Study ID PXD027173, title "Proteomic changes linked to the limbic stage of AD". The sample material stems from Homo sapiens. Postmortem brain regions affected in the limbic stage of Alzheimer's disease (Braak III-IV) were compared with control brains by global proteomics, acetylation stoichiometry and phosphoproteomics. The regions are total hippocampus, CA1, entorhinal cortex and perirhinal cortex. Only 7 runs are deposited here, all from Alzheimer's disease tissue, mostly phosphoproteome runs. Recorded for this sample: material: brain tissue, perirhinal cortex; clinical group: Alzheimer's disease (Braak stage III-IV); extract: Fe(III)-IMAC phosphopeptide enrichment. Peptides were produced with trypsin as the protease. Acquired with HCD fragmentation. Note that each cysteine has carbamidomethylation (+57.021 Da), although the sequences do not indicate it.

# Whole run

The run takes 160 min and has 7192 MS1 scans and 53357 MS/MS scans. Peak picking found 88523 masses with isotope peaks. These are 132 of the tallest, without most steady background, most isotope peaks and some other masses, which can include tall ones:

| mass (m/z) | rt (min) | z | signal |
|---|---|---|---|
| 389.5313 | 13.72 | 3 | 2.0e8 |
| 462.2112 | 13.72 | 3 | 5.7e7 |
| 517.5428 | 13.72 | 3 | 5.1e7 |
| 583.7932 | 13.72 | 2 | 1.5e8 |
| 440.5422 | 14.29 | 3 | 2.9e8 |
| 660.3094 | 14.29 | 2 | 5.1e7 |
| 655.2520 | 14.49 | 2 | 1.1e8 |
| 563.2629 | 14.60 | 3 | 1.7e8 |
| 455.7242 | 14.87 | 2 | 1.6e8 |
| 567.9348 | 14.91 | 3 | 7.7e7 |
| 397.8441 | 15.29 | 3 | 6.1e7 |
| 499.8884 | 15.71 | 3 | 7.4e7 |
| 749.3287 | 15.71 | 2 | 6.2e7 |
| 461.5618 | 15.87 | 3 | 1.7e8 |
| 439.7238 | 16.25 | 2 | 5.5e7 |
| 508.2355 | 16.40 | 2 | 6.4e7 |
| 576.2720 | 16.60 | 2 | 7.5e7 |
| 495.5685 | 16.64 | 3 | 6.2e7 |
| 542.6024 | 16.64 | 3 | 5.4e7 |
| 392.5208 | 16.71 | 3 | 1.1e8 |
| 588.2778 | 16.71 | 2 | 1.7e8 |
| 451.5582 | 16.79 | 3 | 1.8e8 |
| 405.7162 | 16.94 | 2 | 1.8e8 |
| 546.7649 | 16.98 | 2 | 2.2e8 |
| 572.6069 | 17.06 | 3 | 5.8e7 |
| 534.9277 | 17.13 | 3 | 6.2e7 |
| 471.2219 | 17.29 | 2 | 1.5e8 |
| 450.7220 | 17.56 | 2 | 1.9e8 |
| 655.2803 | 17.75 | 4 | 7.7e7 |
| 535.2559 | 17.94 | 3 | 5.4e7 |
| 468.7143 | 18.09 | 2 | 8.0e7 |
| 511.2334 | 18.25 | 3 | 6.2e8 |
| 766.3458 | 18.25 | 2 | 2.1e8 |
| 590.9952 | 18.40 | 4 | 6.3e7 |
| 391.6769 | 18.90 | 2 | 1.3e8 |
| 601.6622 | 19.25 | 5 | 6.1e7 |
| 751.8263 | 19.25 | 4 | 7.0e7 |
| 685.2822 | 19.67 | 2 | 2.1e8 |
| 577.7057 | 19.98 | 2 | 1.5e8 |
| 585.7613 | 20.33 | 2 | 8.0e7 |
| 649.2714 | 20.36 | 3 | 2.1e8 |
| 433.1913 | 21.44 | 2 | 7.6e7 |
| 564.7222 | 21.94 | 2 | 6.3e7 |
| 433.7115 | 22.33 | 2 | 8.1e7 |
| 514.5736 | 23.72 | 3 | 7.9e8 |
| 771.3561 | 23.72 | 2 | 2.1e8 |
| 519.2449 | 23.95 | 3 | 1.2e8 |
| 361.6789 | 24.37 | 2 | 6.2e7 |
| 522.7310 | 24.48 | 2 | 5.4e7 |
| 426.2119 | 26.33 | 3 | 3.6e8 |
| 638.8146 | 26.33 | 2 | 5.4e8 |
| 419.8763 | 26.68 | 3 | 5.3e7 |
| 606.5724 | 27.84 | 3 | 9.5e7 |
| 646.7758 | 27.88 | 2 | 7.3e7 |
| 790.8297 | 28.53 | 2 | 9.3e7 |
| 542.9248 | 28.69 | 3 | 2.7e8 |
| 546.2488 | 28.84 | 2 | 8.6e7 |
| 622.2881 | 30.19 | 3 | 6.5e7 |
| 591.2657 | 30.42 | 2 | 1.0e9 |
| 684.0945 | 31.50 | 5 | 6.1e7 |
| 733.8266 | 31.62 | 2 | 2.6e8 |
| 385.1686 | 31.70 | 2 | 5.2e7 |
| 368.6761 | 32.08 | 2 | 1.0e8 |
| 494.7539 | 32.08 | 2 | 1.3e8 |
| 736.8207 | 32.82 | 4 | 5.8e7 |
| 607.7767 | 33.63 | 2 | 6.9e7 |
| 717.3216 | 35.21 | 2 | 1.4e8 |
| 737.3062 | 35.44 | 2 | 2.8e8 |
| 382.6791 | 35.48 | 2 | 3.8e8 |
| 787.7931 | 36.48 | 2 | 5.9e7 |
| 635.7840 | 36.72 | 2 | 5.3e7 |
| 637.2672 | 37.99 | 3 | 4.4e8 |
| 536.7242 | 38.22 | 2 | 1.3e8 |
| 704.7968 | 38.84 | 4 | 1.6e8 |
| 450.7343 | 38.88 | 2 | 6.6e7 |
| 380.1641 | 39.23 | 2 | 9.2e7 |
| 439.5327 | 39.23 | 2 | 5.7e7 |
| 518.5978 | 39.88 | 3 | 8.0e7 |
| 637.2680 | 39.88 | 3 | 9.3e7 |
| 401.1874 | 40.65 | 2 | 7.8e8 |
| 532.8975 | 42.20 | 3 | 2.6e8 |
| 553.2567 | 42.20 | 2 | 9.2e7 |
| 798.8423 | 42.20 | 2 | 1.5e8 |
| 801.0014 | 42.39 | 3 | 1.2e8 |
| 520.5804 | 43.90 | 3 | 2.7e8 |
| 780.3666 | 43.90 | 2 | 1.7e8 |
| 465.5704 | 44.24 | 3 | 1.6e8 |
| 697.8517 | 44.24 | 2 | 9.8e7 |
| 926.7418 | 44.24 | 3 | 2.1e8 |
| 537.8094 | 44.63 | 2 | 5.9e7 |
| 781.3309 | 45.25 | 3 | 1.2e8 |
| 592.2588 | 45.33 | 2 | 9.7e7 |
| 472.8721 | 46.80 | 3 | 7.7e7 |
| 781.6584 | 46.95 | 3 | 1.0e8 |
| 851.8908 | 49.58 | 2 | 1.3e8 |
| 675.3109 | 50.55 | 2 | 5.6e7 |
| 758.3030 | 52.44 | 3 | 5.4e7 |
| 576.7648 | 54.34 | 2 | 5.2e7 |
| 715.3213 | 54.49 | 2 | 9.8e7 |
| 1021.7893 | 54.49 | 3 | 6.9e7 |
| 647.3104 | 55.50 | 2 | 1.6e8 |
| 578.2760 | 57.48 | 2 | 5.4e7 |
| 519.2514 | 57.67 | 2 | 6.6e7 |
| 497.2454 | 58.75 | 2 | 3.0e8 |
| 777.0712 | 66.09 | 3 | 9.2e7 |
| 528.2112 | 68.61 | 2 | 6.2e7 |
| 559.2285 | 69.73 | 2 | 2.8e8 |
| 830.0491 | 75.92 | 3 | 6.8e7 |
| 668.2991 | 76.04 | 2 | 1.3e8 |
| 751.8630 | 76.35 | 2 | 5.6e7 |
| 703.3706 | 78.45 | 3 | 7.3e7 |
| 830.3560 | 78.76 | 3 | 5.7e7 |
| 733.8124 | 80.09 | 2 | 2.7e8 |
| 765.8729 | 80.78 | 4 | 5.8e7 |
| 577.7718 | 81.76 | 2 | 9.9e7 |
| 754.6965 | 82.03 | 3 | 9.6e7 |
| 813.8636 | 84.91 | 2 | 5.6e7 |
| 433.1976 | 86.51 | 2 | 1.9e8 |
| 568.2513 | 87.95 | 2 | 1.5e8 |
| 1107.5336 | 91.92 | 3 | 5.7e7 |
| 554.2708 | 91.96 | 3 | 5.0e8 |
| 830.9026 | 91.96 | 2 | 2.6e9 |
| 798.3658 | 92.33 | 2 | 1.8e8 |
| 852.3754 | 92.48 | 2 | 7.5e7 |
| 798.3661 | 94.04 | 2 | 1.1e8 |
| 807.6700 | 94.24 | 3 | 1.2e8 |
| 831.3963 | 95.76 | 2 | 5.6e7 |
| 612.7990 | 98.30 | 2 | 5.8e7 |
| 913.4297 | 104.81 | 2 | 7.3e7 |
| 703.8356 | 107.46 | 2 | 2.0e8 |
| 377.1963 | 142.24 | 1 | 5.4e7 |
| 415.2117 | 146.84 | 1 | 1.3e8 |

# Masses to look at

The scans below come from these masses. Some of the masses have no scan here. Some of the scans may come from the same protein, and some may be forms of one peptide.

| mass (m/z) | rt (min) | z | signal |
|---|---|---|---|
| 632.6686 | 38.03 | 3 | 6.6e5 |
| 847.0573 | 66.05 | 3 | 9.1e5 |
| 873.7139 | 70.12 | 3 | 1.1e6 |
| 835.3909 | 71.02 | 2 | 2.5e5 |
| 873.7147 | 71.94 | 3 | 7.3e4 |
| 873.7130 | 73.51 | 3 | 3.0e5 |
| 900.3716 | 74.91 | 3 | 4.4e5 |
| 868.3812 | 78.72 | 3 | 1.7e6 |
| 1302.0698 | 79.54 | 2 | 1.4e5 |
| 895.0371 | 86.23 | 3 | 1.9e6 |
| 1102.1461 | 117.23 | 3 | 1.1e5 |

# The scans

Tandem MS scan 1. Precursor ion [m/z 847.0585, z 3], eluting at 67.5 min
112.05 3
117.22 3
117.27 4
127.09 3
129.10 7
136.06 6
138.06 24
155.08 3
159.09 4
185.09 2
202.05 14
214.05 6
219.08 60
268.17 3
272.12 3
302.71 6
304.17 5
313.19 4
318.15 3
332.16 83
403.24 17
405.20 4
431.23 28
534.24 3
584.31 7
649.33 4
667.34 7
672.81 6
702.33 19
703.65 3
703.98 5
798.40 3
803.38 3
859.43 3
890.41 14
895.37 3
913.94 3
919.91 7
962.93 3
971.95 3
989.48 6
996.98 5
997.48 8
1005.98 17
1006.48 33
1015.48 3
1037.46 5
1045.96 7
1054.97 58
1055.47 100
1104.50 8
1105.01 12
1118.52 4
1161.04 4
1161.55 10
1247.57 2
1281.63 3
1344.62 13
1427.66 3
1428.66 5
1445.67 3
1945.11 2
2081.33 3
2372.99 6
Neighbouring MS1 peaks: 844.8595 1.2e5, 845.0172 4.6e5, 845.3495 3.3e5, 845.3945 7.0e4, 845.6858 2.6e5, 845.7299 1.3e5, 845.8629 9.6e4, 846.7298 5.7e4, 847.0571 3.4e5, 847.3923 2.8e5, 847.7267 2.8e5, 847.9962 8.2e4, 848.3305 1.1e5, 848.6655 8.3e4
Identified fragments:
y3	405.20
y4	534.24
y6	702.33
y7	803.38
y8	890.41
y9	989.48
y10	1118.52
y11	1247.57
y12	1344.62
y12++	672.81
y13	1445.67
y17++	962.93
y19++	1054.97
y20++	1104.50
y21++	1161.04
b2	219.08
b3	332.16
b4	431.23
y1-H2O	129.10
y13-H2O	1427.66
y17-H3PO4++	913.94
y19-H3PO4++	1005.98
y19-H2O++	1045.96
b2-CH4SO	155.08
b3-CH4SO	268.17
a3	304.17
a4	403.24
internal PS	185.09
internal PSK	313.19
y19-H3PO4++ isotope	1006.48
y19++ isotope	1055.47
y20++ isotope	1105.01
y21++ isotope	1161.55
Proposed sequence: AM[Oxidation]IVPSS[Phospho]PSKTPEEVSTPAEEEK (highly likely, 85%) or AM[Oxidation]IVPSSPS[Phospho]KTPEEVSTPAEEEK (less likely, 10%)

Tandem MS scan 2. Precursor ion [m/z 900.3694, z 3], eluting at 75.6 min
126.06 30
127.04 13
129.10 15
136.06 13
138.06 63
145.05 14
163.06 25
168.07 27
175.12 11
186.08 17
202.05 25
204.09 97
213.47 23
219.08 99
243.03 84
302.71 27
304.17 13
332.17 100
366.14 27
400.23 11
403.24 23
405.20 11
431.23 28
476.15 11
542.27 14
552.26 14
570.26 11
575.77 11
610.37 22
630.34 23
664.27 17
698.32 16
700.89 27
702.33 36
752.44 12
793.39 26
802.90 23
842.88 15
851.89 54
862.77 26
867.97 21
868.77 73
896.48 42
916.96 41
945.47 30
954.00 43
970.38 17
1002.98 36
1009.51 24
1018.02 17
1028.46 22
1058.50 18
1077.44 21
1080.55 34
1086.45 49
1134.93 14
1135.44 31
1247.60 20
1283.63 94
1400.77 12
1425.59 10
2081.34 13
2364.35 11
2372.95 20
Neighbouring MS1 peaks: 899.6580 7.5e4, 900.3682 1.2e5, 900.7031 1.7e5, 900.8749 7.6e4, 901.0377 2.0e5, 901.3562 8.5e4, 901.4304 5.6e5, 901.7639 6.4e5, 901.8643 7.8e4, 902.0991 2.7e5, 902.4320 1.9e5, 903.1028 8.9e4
Identified fragments:
y3	405.20
y6	702.33
y8	970.38
y11++	664.27
y19++	1134.93
b2	219.08
b3	332.17
b4	431.23
y1-H2O	129.10
a3	304.17
a4	403.24
y19++ isotope	1135.44
Proposed sequence: AM[Oxidation]IVPSS[Phospho]PSKT[Phospho]PEEVS[Phospho]TPAEEEK (less likely, 25%) or AM[Oxidation]IVPSS[Phospho]PSKT[Phospho]PEEVST[Phospho]PAEEEK (less likely, 10%) or AM[Oxidation]IVPS[Phospho]S[Phospho]PSKTPEEVS[Phospho]TPAEEEK (less likely, 10%) or AM[Oxidation]IVPS[Phospho]SPSKT[Phospho]PEEVS[Phospho]TPAEEEK (less likely, 10%) or none of these (about even, 45%)

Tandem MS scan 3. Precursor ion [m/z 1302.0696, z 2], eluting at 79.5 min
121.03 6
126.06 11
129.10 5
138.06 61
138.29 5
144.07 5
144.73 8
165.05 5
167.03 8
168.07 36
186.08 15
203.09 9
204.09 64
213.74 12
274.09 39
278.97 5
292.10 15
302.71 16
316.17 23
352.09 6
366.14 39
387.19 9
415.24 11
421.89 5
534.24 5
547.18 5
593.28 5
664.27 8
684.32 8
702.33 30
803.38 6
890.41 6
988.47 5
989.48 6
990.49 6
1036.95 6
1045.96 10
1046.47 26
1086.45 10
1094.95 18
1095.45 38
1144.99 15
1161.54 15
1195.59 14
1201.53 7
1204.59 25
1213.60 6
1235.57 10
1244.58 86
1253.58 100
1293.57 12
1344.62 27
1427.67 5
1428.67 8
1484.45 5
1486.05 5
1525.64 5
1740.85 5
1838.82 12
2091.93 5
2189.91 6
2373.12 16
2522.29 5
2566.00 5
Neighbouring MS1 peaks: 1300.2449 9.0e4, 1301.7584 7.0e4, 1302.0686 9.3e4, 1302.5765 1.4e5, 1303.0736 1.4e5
Identified fragments:
y4	534.24
y6	702.33
y7	803.38
y8	890.41
y9	989.48
y12	1344.62
y13	1525.64
y19++	1094.95
b2	203.09
b3	316.17
b4	415.24
y1-H2O	129.10
y3-H2O	387.19
y6-H2O	684.32
y13-H3PO4	1427.67
y19-H3PO4++	1045.96
y19-NH3++	1086.45
b11-H3PO4	1161.54
prec-NH3++	1293.57
internal PS[Phospho]S	352.09
internal PS[Phospho]SPSK	664.27
y9 isotope	990.49
y19++ isotope	1095.45
y13-H3PO4 isotope	1428.67
Proposed sequence: AMIVPS[Phospho]SPSKT[Phospho]PEEVSTPAEEEK (about even, 40%) or AMIVPSSPS[Phospho]KT[Phospho]PEEVSTPAEEEK (less likely, 25%) or AMIVPSS[Phospho]PSKT[Phospho]PEEVSTPAEEEK (less likely, 20%)

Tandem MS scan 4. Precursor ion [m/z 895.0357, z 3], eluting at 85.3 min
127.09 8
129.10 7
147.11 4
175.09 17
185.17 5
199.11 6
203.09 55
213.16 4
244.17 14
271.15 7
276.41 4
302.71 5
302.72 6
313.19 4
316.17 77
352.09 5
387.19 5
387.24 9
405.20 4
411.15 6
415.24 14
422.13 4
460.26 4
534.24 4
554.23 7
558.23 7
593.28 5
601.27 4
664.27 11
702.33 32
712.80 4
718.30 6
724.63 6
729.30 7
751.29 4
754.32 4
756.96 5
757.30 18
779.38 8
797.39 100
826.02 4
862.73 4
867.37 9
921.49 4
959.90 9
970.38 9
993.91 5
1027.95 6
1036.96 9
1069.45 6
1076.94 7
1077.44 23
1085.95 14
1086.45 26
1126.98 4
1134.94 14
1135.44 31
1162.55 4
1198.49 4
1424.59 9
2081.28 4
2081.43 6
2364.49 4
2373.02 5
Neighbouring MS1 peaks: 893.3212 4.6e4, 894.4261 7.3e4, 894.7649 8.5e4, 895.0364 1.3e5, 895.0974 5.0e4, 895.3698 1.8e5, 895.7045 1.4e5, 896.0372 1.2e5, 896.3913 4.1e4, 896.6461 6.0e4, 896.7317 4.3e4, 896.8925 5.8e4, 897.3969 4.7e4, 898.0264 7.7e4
Identified fragments:
y1	147.11
y3	405.20
y4	534.24
y6	702.33
y8	970.38
y9	1069.45
y10	1198.49
y11++	664.27
y12	1424.59
y12++	712.80
y19++	1134.94
b2	203.09
b3	316.17
b4	415.24
y1-H2O	129.10
y3-H2O	387.19
y13-H3PO4++	754.32
y17-H3PO4++	993.91
y19-H3PO4++	1085.95
a2	175.09
a4	387.24
internal IV-CO	185.17
internal IV	213.16
internal PSK	313.19
internal PSS[Phospho]	352.09
y19-H3PO4++ isotope	1086.45
y19++ isotope	1135.44
Proposed sequence: AMIVPSS[Phospho]PSKT[Phospho]PEEVST[Phospho]PAEEEK (about even, 40%) or AMIVPSS[Phospho]PSKT[Phospho]PEEVS[Phospho]TPAEEEK (less likely, 30%) or AMIVPSSPS[Phospho]KT[Phospho]PEEVST[Phospho]PAEEEK (less likely, 10%) or AMIVPSSPS[Phospho]KT[Phospho]PEEVS[Phospho]TPAEEEK (less likely, 5%)

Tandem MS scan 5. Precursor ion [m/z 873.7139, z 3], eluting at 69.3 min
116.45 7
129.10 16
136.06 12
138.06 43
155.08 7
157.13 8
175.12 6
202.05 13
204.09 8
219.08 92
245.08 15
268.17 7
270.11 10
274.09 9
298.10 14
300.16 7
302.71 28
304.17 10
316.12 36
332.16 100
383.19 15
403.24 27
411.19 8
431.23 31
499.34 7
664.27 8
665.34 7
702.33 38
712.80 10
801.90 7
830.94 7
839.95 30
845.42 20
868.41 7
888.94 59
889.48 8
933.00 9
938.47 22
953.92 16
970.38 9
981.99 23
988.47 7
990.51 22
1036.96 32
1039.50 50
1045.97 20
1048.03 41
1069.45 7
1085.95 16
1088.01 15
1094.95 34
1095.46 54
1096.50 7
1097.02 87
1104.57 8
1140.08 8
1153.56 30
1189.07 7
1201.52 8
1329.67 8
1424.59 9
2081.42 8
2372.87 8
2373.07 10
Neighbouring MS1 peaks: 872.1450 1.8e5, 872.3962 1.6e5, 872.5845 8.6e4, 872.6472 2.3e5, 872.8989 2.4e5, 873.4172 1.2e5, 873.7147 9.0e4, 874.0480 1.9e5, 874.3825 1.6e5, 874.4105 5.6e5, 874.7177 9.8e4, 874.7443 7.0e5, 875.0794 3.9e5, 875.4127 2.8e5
Identified fragments:
y6	702.33
y8	970.38
y9	1069.45
y11++	664.27
y12	1424.59
y12++	712.80
y19++	1094.95
b2	219.08
b3	332.16
b4	431.23
y1-H2O	129.10
y17-H3PO4++	953.92
y19-H3PO4++	1045.97
y19-H2O++	1085.95
b2-CH4SO	155.08
b3-CH4SO	268.17
a3	304.17
a4	403.24
y19++ isotope	1095.46
Proposed sequence: AM[Oxidation]IVPSS[Phospho]PSKTPEEVS[Phospho]TPAEEEK (less likely, 30%) or AM[Oxidation]IVPSS[Phospho]PSKTPEEVST[Phospho]PAEEEK (less likely, 25%) or AM[Oxidation]IVPSSPSKT[Phospho]PEEVS[Phospho]TPAEEEK (less likely, 10%) or AM[Oxidation]IVPSSPSKT[Phospho]PEEVST[Phospho]PAEEEK (less likely, 10%) or none of these (less likely, 25%)

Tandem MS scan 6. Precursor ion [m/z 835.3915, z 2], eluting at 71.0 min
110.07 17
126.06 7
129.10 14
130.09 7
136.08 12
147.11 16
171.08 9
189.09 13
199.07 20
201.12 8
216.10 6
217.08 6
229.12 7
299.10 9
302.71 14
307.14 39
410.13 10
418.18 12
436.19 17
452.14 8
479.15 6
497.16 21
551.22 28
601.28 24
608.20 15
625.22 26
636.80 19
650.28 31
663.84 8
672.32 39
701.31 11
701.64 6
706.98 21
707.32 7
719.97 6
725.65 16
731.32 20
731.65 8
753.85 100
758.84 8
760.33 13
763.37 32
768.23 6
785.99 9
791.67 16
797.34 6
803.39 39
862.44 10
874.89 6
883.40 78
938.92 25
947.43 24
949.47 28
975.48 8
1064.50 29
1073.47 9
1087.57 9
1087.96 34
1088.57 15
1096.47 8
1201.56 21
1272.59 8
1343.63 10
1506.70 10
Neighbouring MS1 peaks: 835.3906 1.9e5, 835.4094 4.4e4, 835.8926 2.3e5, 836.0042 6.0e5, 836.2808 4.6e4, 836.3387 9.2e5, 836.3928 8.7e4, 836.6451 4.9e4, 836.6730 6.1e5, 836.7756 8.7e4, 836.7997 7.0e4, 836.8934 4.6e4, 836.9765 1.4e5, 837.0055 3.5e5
Identified fragments:
y1	147.11
b2	229.12
y1-H2O	129.10
y1-NH3	130.09
y10-H3PO4	1087.57
a2	201.12
Proposed sequence: VEQQLS[Phospho]DLDTSVQK (less likely, 25%) or VEQQLSDLDTS[Phospho]VQK (less likely, 25%) or VEQQLSDLDT[Phospho]SVQK (less likely, 10%) or none of these (about even, 40%)

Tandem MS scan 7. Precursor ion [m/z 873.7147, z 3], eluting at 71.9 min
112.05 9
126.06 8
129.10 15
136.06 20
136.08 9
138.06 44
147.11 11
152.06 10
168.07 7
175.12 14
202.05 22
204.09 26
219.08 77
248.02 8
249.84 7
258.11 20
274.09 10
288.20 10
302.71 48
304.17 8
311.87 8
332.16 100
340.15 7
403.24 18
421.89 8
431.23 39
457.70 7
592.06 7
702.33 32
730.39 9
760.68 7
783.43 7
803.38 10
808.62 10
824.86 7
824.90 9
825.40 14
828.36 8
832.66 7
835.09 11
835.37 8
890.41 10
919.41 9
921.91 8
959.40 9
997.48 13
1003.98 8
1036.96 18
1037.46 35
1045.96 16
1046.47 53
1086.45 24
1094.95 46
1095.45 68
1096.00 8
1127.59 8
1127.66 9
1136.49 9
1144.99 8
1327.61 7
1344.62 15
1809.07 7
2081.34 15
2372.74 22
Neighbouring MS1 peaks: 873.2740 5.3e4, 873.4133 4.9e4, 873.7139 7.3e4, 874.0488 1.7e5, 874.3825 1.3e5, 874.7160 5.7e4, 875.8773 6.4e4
Identified fragments:
y1	147.11
y6	702.33
y7	803.38
y8	890.41
y12	1344.62
y16++	919.41
y19++	1094.95
b2	219.08
b3	332.16
b4	431.23
b17++	959.40
y1-H2O	129.10
y12-NH3	1327.61
y19-H3PO4++	1045.96
y19-NH3++	1086.45
a3	304.17
a4	403.24
y19++ isotope	1095.45
Proposed sequence: AM[Oxidation]IVPSS[Phospho]PSKT[Phospho]PEEVSTPAEEEK (about even, 45%) or AM[Oxidation]IVPSS[Phospho]PS[Phospho]KTPEEVSTPAEEEK (less likely, 20%) or AM[Oxidation]IVPSSPS[Phospho]KT[Phospho]PEEVSTPAEEEK (less likely, 10%) or AM[Oxidation]IVPS[Phospho]SPSKT[Phospho]PEEVSTPAEEEK (less likely, 5%) or none of these (less likely, 20%)

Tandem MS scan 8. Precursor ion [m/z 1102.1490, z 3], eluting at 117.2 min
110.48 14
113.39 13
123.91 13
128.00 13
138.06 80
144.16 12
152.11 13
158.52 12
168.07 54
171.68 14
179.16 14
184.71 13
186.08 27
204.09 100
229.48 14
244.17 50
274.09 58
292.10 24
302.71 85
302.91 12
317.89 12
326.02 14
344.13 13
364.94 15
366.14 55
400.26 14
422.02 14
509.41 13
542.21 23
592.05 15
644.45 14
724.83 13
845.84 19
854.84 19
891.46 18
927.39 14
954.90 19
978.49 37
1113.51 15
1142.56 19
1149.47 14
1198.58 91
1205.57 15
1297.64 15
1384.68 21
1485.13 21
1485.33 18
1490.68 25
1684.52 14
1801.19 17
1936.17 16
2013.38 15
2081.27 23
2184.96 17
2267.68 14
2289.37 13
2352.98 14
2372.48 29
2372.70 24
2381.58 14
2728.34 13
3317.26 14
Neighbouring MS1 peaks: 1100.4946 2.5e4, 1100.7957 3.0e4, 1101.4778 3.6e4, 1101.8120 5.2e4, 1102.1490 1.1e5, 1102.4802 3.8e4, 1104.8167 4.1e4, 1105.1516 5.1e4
Identified fragments:
y2	244.17
y4	400.26
y8	891.46
y9	978.49
y11	1198.58
y12	1297.64
y13	1384.68
Proposed sequence: ES[Phospho]ETCDHPPIVSEEDISVGYSTFQDGVPK picked at isotope +2 (about even, 45%) or ESET[Phospho]CDHPPIVSEEDISVGYSTFQDGVPK picked at isotope +2 (less likely, 35%) or ESETCDHPPIVS[Phospho]EEDISVGYSTFQDGVPK picked at isotope +2 (less likely, 5%)

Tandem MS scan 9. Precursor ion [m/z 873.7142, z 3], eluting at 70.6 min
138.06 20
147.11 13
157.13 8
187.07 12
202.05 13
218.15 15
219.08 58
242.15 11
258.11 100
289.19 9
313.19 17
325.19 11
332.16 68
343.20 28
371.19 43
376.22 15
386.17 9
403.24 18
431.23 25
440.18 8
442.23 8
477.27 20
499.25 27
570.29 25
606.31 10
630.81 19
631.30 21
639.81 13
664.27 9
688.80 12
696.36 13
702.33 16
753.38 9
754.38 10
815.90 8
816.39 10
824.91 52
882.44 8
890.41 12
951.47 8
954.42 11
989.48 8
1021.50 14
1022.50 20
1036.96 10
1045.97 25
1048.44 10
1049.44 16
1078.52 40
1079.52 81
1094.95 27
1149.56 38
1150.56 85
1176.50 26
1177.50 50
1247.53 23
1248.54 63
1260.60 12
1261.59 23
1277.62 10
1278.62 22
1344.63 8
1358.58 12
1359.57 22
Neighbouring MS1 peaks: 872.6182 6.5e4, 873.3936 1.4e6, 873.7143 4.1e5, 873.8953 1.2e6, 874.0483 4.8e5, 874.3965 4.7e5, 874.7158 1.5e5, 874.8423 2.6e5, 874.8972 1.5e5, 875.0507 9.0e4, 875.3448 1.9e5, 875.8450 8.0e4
Identified fragments:
y1	147.11
y6	702.33
y8	890.41
y9	989.48
y12	1344.63
y19++	1094.95
b2	219.08
b3	332.16
b4	431.23
y19-H3PO4++	1045.97
a4	403.24
Proposed sequence: AM[Oxidation]IVPSS[Phospho]PSKT[Phospho]PEEVSTPAEEEK (about even, 40%) or AM[Oxidation]IVPS[Phospho]S[Phospho]PSKTPEEVSTPAEEEK (less likely, 15%) or AM[Oxidation]IVPSS[Phospho]PS[Phospho]KTPEEVSTPAEEEK (less likely, 10%) or AM[Oxidation]IVPS[Phospho]SPSKT[Phospho]PEEVSTPAEEEK (less likely, 10%) or none of these (less likely, 25%)

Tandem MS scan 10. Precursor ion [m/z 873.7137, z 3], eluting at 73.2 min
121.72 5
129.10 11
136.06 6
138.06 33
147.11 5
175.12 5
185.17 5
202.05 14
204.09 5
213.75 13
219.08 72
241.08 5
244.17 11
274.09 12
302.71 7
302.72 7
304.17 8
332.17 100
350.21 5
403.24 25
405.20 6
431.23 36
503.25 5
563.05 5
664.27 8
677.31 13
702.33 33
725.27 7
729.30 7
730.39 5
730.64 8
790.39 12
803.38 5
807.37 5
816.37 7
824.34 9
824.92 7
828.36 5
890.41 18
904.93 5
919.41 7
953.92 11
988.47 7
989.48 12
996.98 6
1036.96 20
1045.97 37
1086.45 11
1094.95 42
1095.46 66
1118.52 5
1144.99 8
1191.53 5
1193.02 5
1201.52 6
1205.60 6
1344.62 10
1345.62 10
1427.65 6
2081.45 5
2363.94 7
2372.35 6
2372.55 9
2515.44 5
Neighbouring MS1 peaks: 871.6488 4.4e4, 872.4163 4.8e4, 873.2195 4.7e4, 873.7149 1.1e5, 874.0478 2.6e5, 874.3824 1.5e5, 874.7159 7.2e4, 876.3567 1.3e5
Relative to scan 1, the neutral mass is about 79.97 Da heavier. Shared peaks include scan 1's b4, y3, y6, y7, y8, y9, y10 and y12. Moved by the same mass, divided by the ion's charge: that scan's y19++ to 1094.95.
Identified fragments:
y1	147.11
y3	405.20
y6	702.33
y7	803.38
y8	890.41
y9	989.48
y10	1118.52
y12	1344.62
y16++	919.41
y19++	1094.95
b2	219.08
b3	332.17
b4	431.23
y1-H2O	129.10
y13-H3PO4	1427.65
y17-H3PO4++	953.92
y19-H3PO4++	1045.97
y19-NH3++	1086.45
b15-H3PO4++	816.37
a3	304.17
a4	403.24
internal PSS[Phospho]PSK	664.27
y19++ isotope	1095.46
y12 isotope	1345.62
Proposed sequence: AM[Oxidation]IVPSS[Phospho]PSKT[Phospho]PEEVSTPAEEEK (highly likely, 85%) or AM[Oxidation]IVPSS[Phospho]PS[Phospho]KTPEEVSTPAEEEK (less likely, 10%)

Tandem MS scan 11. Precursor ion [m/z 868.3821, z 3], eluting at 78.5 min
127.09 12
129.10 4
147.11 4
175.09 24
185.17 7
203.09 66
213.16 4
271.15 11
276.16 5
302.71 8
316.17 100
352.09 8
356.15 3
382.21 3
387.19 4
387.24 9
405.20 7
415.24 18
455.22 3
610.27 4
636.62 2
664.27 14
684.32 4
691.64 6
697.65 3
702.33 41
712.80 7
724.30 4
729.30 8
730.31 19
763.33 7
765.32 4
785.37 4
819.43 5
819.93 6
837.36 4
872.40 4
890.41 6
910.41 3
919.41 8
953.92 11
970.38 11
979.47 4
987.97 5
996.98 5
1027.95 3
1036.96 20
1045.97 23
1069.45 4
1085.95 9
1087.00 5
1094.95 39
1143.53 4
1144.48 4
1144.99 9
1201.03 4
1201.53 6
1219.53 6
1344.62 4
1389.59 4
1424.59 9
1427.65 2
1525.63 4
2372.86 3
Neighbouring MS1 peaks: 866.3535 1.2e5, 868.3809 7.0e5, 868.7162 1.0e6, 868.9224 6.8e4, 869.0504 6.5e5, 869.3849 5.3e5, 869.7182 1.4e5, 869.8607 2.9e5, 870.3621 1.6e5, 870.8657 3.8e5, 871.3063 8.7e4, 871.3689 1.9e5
Against scan 10, the neutral mass is about 15.99 Da lighter. Recurring here: that scan's y1, y3, y6, y16++ and y19++. Moved by the same mass: that scan's b2 to 203.09, b3 to 316.17, b4 to 415.24.
Identified fragments:
y1	147.11
y2	276.16
y3	405.20
y6	702.33
y8	970.38
y9	1069.45
y11++	664.27
y12	1424.59
y12++	712.80
y13	1525.63
y13++	763.33
y16++	919.41
y19++	1094.95
y20++	1144.48
y21++	1201.03
b2	203.09
b3	316.17
b4	415.24
y1-H2O	129.10
y3-H2O	387.19
y6-H2O	684.32
y7-H3PO4	785.37
y8-H3PO4	872.40
y13-H3PO4	1427.65
y16-H2O++	910.41
y17-H3PO4++	953.92
y19-H3PO4++	1045.97
y19-H2O++	1085.95
a2	175.09
a4	387.24
internal IV-CO	185.17
internal IV	213.16
internal PSS[Phospho]	352.09
internal PEE	356.15
internal PEEV	455.22
y20++ isotope	1144.99
y21++ isotope	1201.53
Proposed sequence: AMIVPSS[Phospho]PSKTPEEVST[Phospho]PAEEEK (more likely than not, 75%) or AMIVPSS[Phospho]PSKTPEEVS[Phospho]TPAEEEK (less likely, 15%) or AMIVPSSPS[Phospho]KTPEEVST[Phospho]PAEEEK (less likely, 5%)

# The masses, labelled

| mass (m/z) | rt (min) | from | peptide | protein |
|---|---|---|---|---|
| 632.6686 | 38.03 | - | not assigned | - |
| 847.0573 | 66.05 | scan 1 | AM[Oxidation]IVPSS[Phospho]PSKTPEEVSTPAEEEK (site uncertain) | ANK2 |
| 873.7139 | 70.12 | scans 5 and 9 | AM[Oxidation]IVPSS[Phospho]PSKT[Phospho]PEEVSTPAEEEK (only a guess) | ANK2, if the peptide is right |
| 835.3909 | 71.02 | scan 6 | VEQQLS[Phospho]DLDTSVQK (only a guess) | ANK2, if the peptide is right |
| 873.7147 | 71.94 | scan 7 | AM[Oxidation]IVPSS[Phospho]PSKT[Phospho]PEEVSTPAEEEK (site uncertain) | ANK2 |
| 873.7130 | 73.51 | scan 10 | AM[Oxidation]IVPSS[Phospho]PSKT[Phospho]PEEVSTPAEEEK (site uncertain) | ANK2 |
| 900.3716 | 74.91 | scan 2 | AM[Oxidation]IVPSS[Phospho]PSKT[Phospho]PEEVS[Phospho]TPAEEEK (only a guess) | ANK2, if the peptide is right |
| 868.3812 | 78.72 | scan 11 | AMIVPSS[Phospho]PSKTPEEVST[Phospho]PAEEEK (site uncertain) | ANK2 |
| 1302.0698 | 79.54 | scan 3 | AMIVPS[Phospho]SPSKT[Phospho]PEEVSTPAEEEK (site uncertain) | ANK2 |
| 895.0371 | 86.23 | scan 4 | AMIVPSS[Phospho]PSKT[Phospho]PEEVST[Phospho]PAEEEK (site uncertain) | ANK2 |
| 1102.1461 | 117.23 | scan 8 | ES[Phospho]ETCDHPPIVSEEDISVGYSTFQDGVPK picked at isotope +2 (site uncertain) | ANK2 |

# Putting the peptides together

- Scans 1, 3, 4, 7, 8, 10 and 11: 2 peptides of Ankyrin-2 (ANK2, Q01484). These scans cover residues 3702-3730 and 3787-3809 of its 3957 residues. Scans 2, 5, 6 and 9 may belong here too.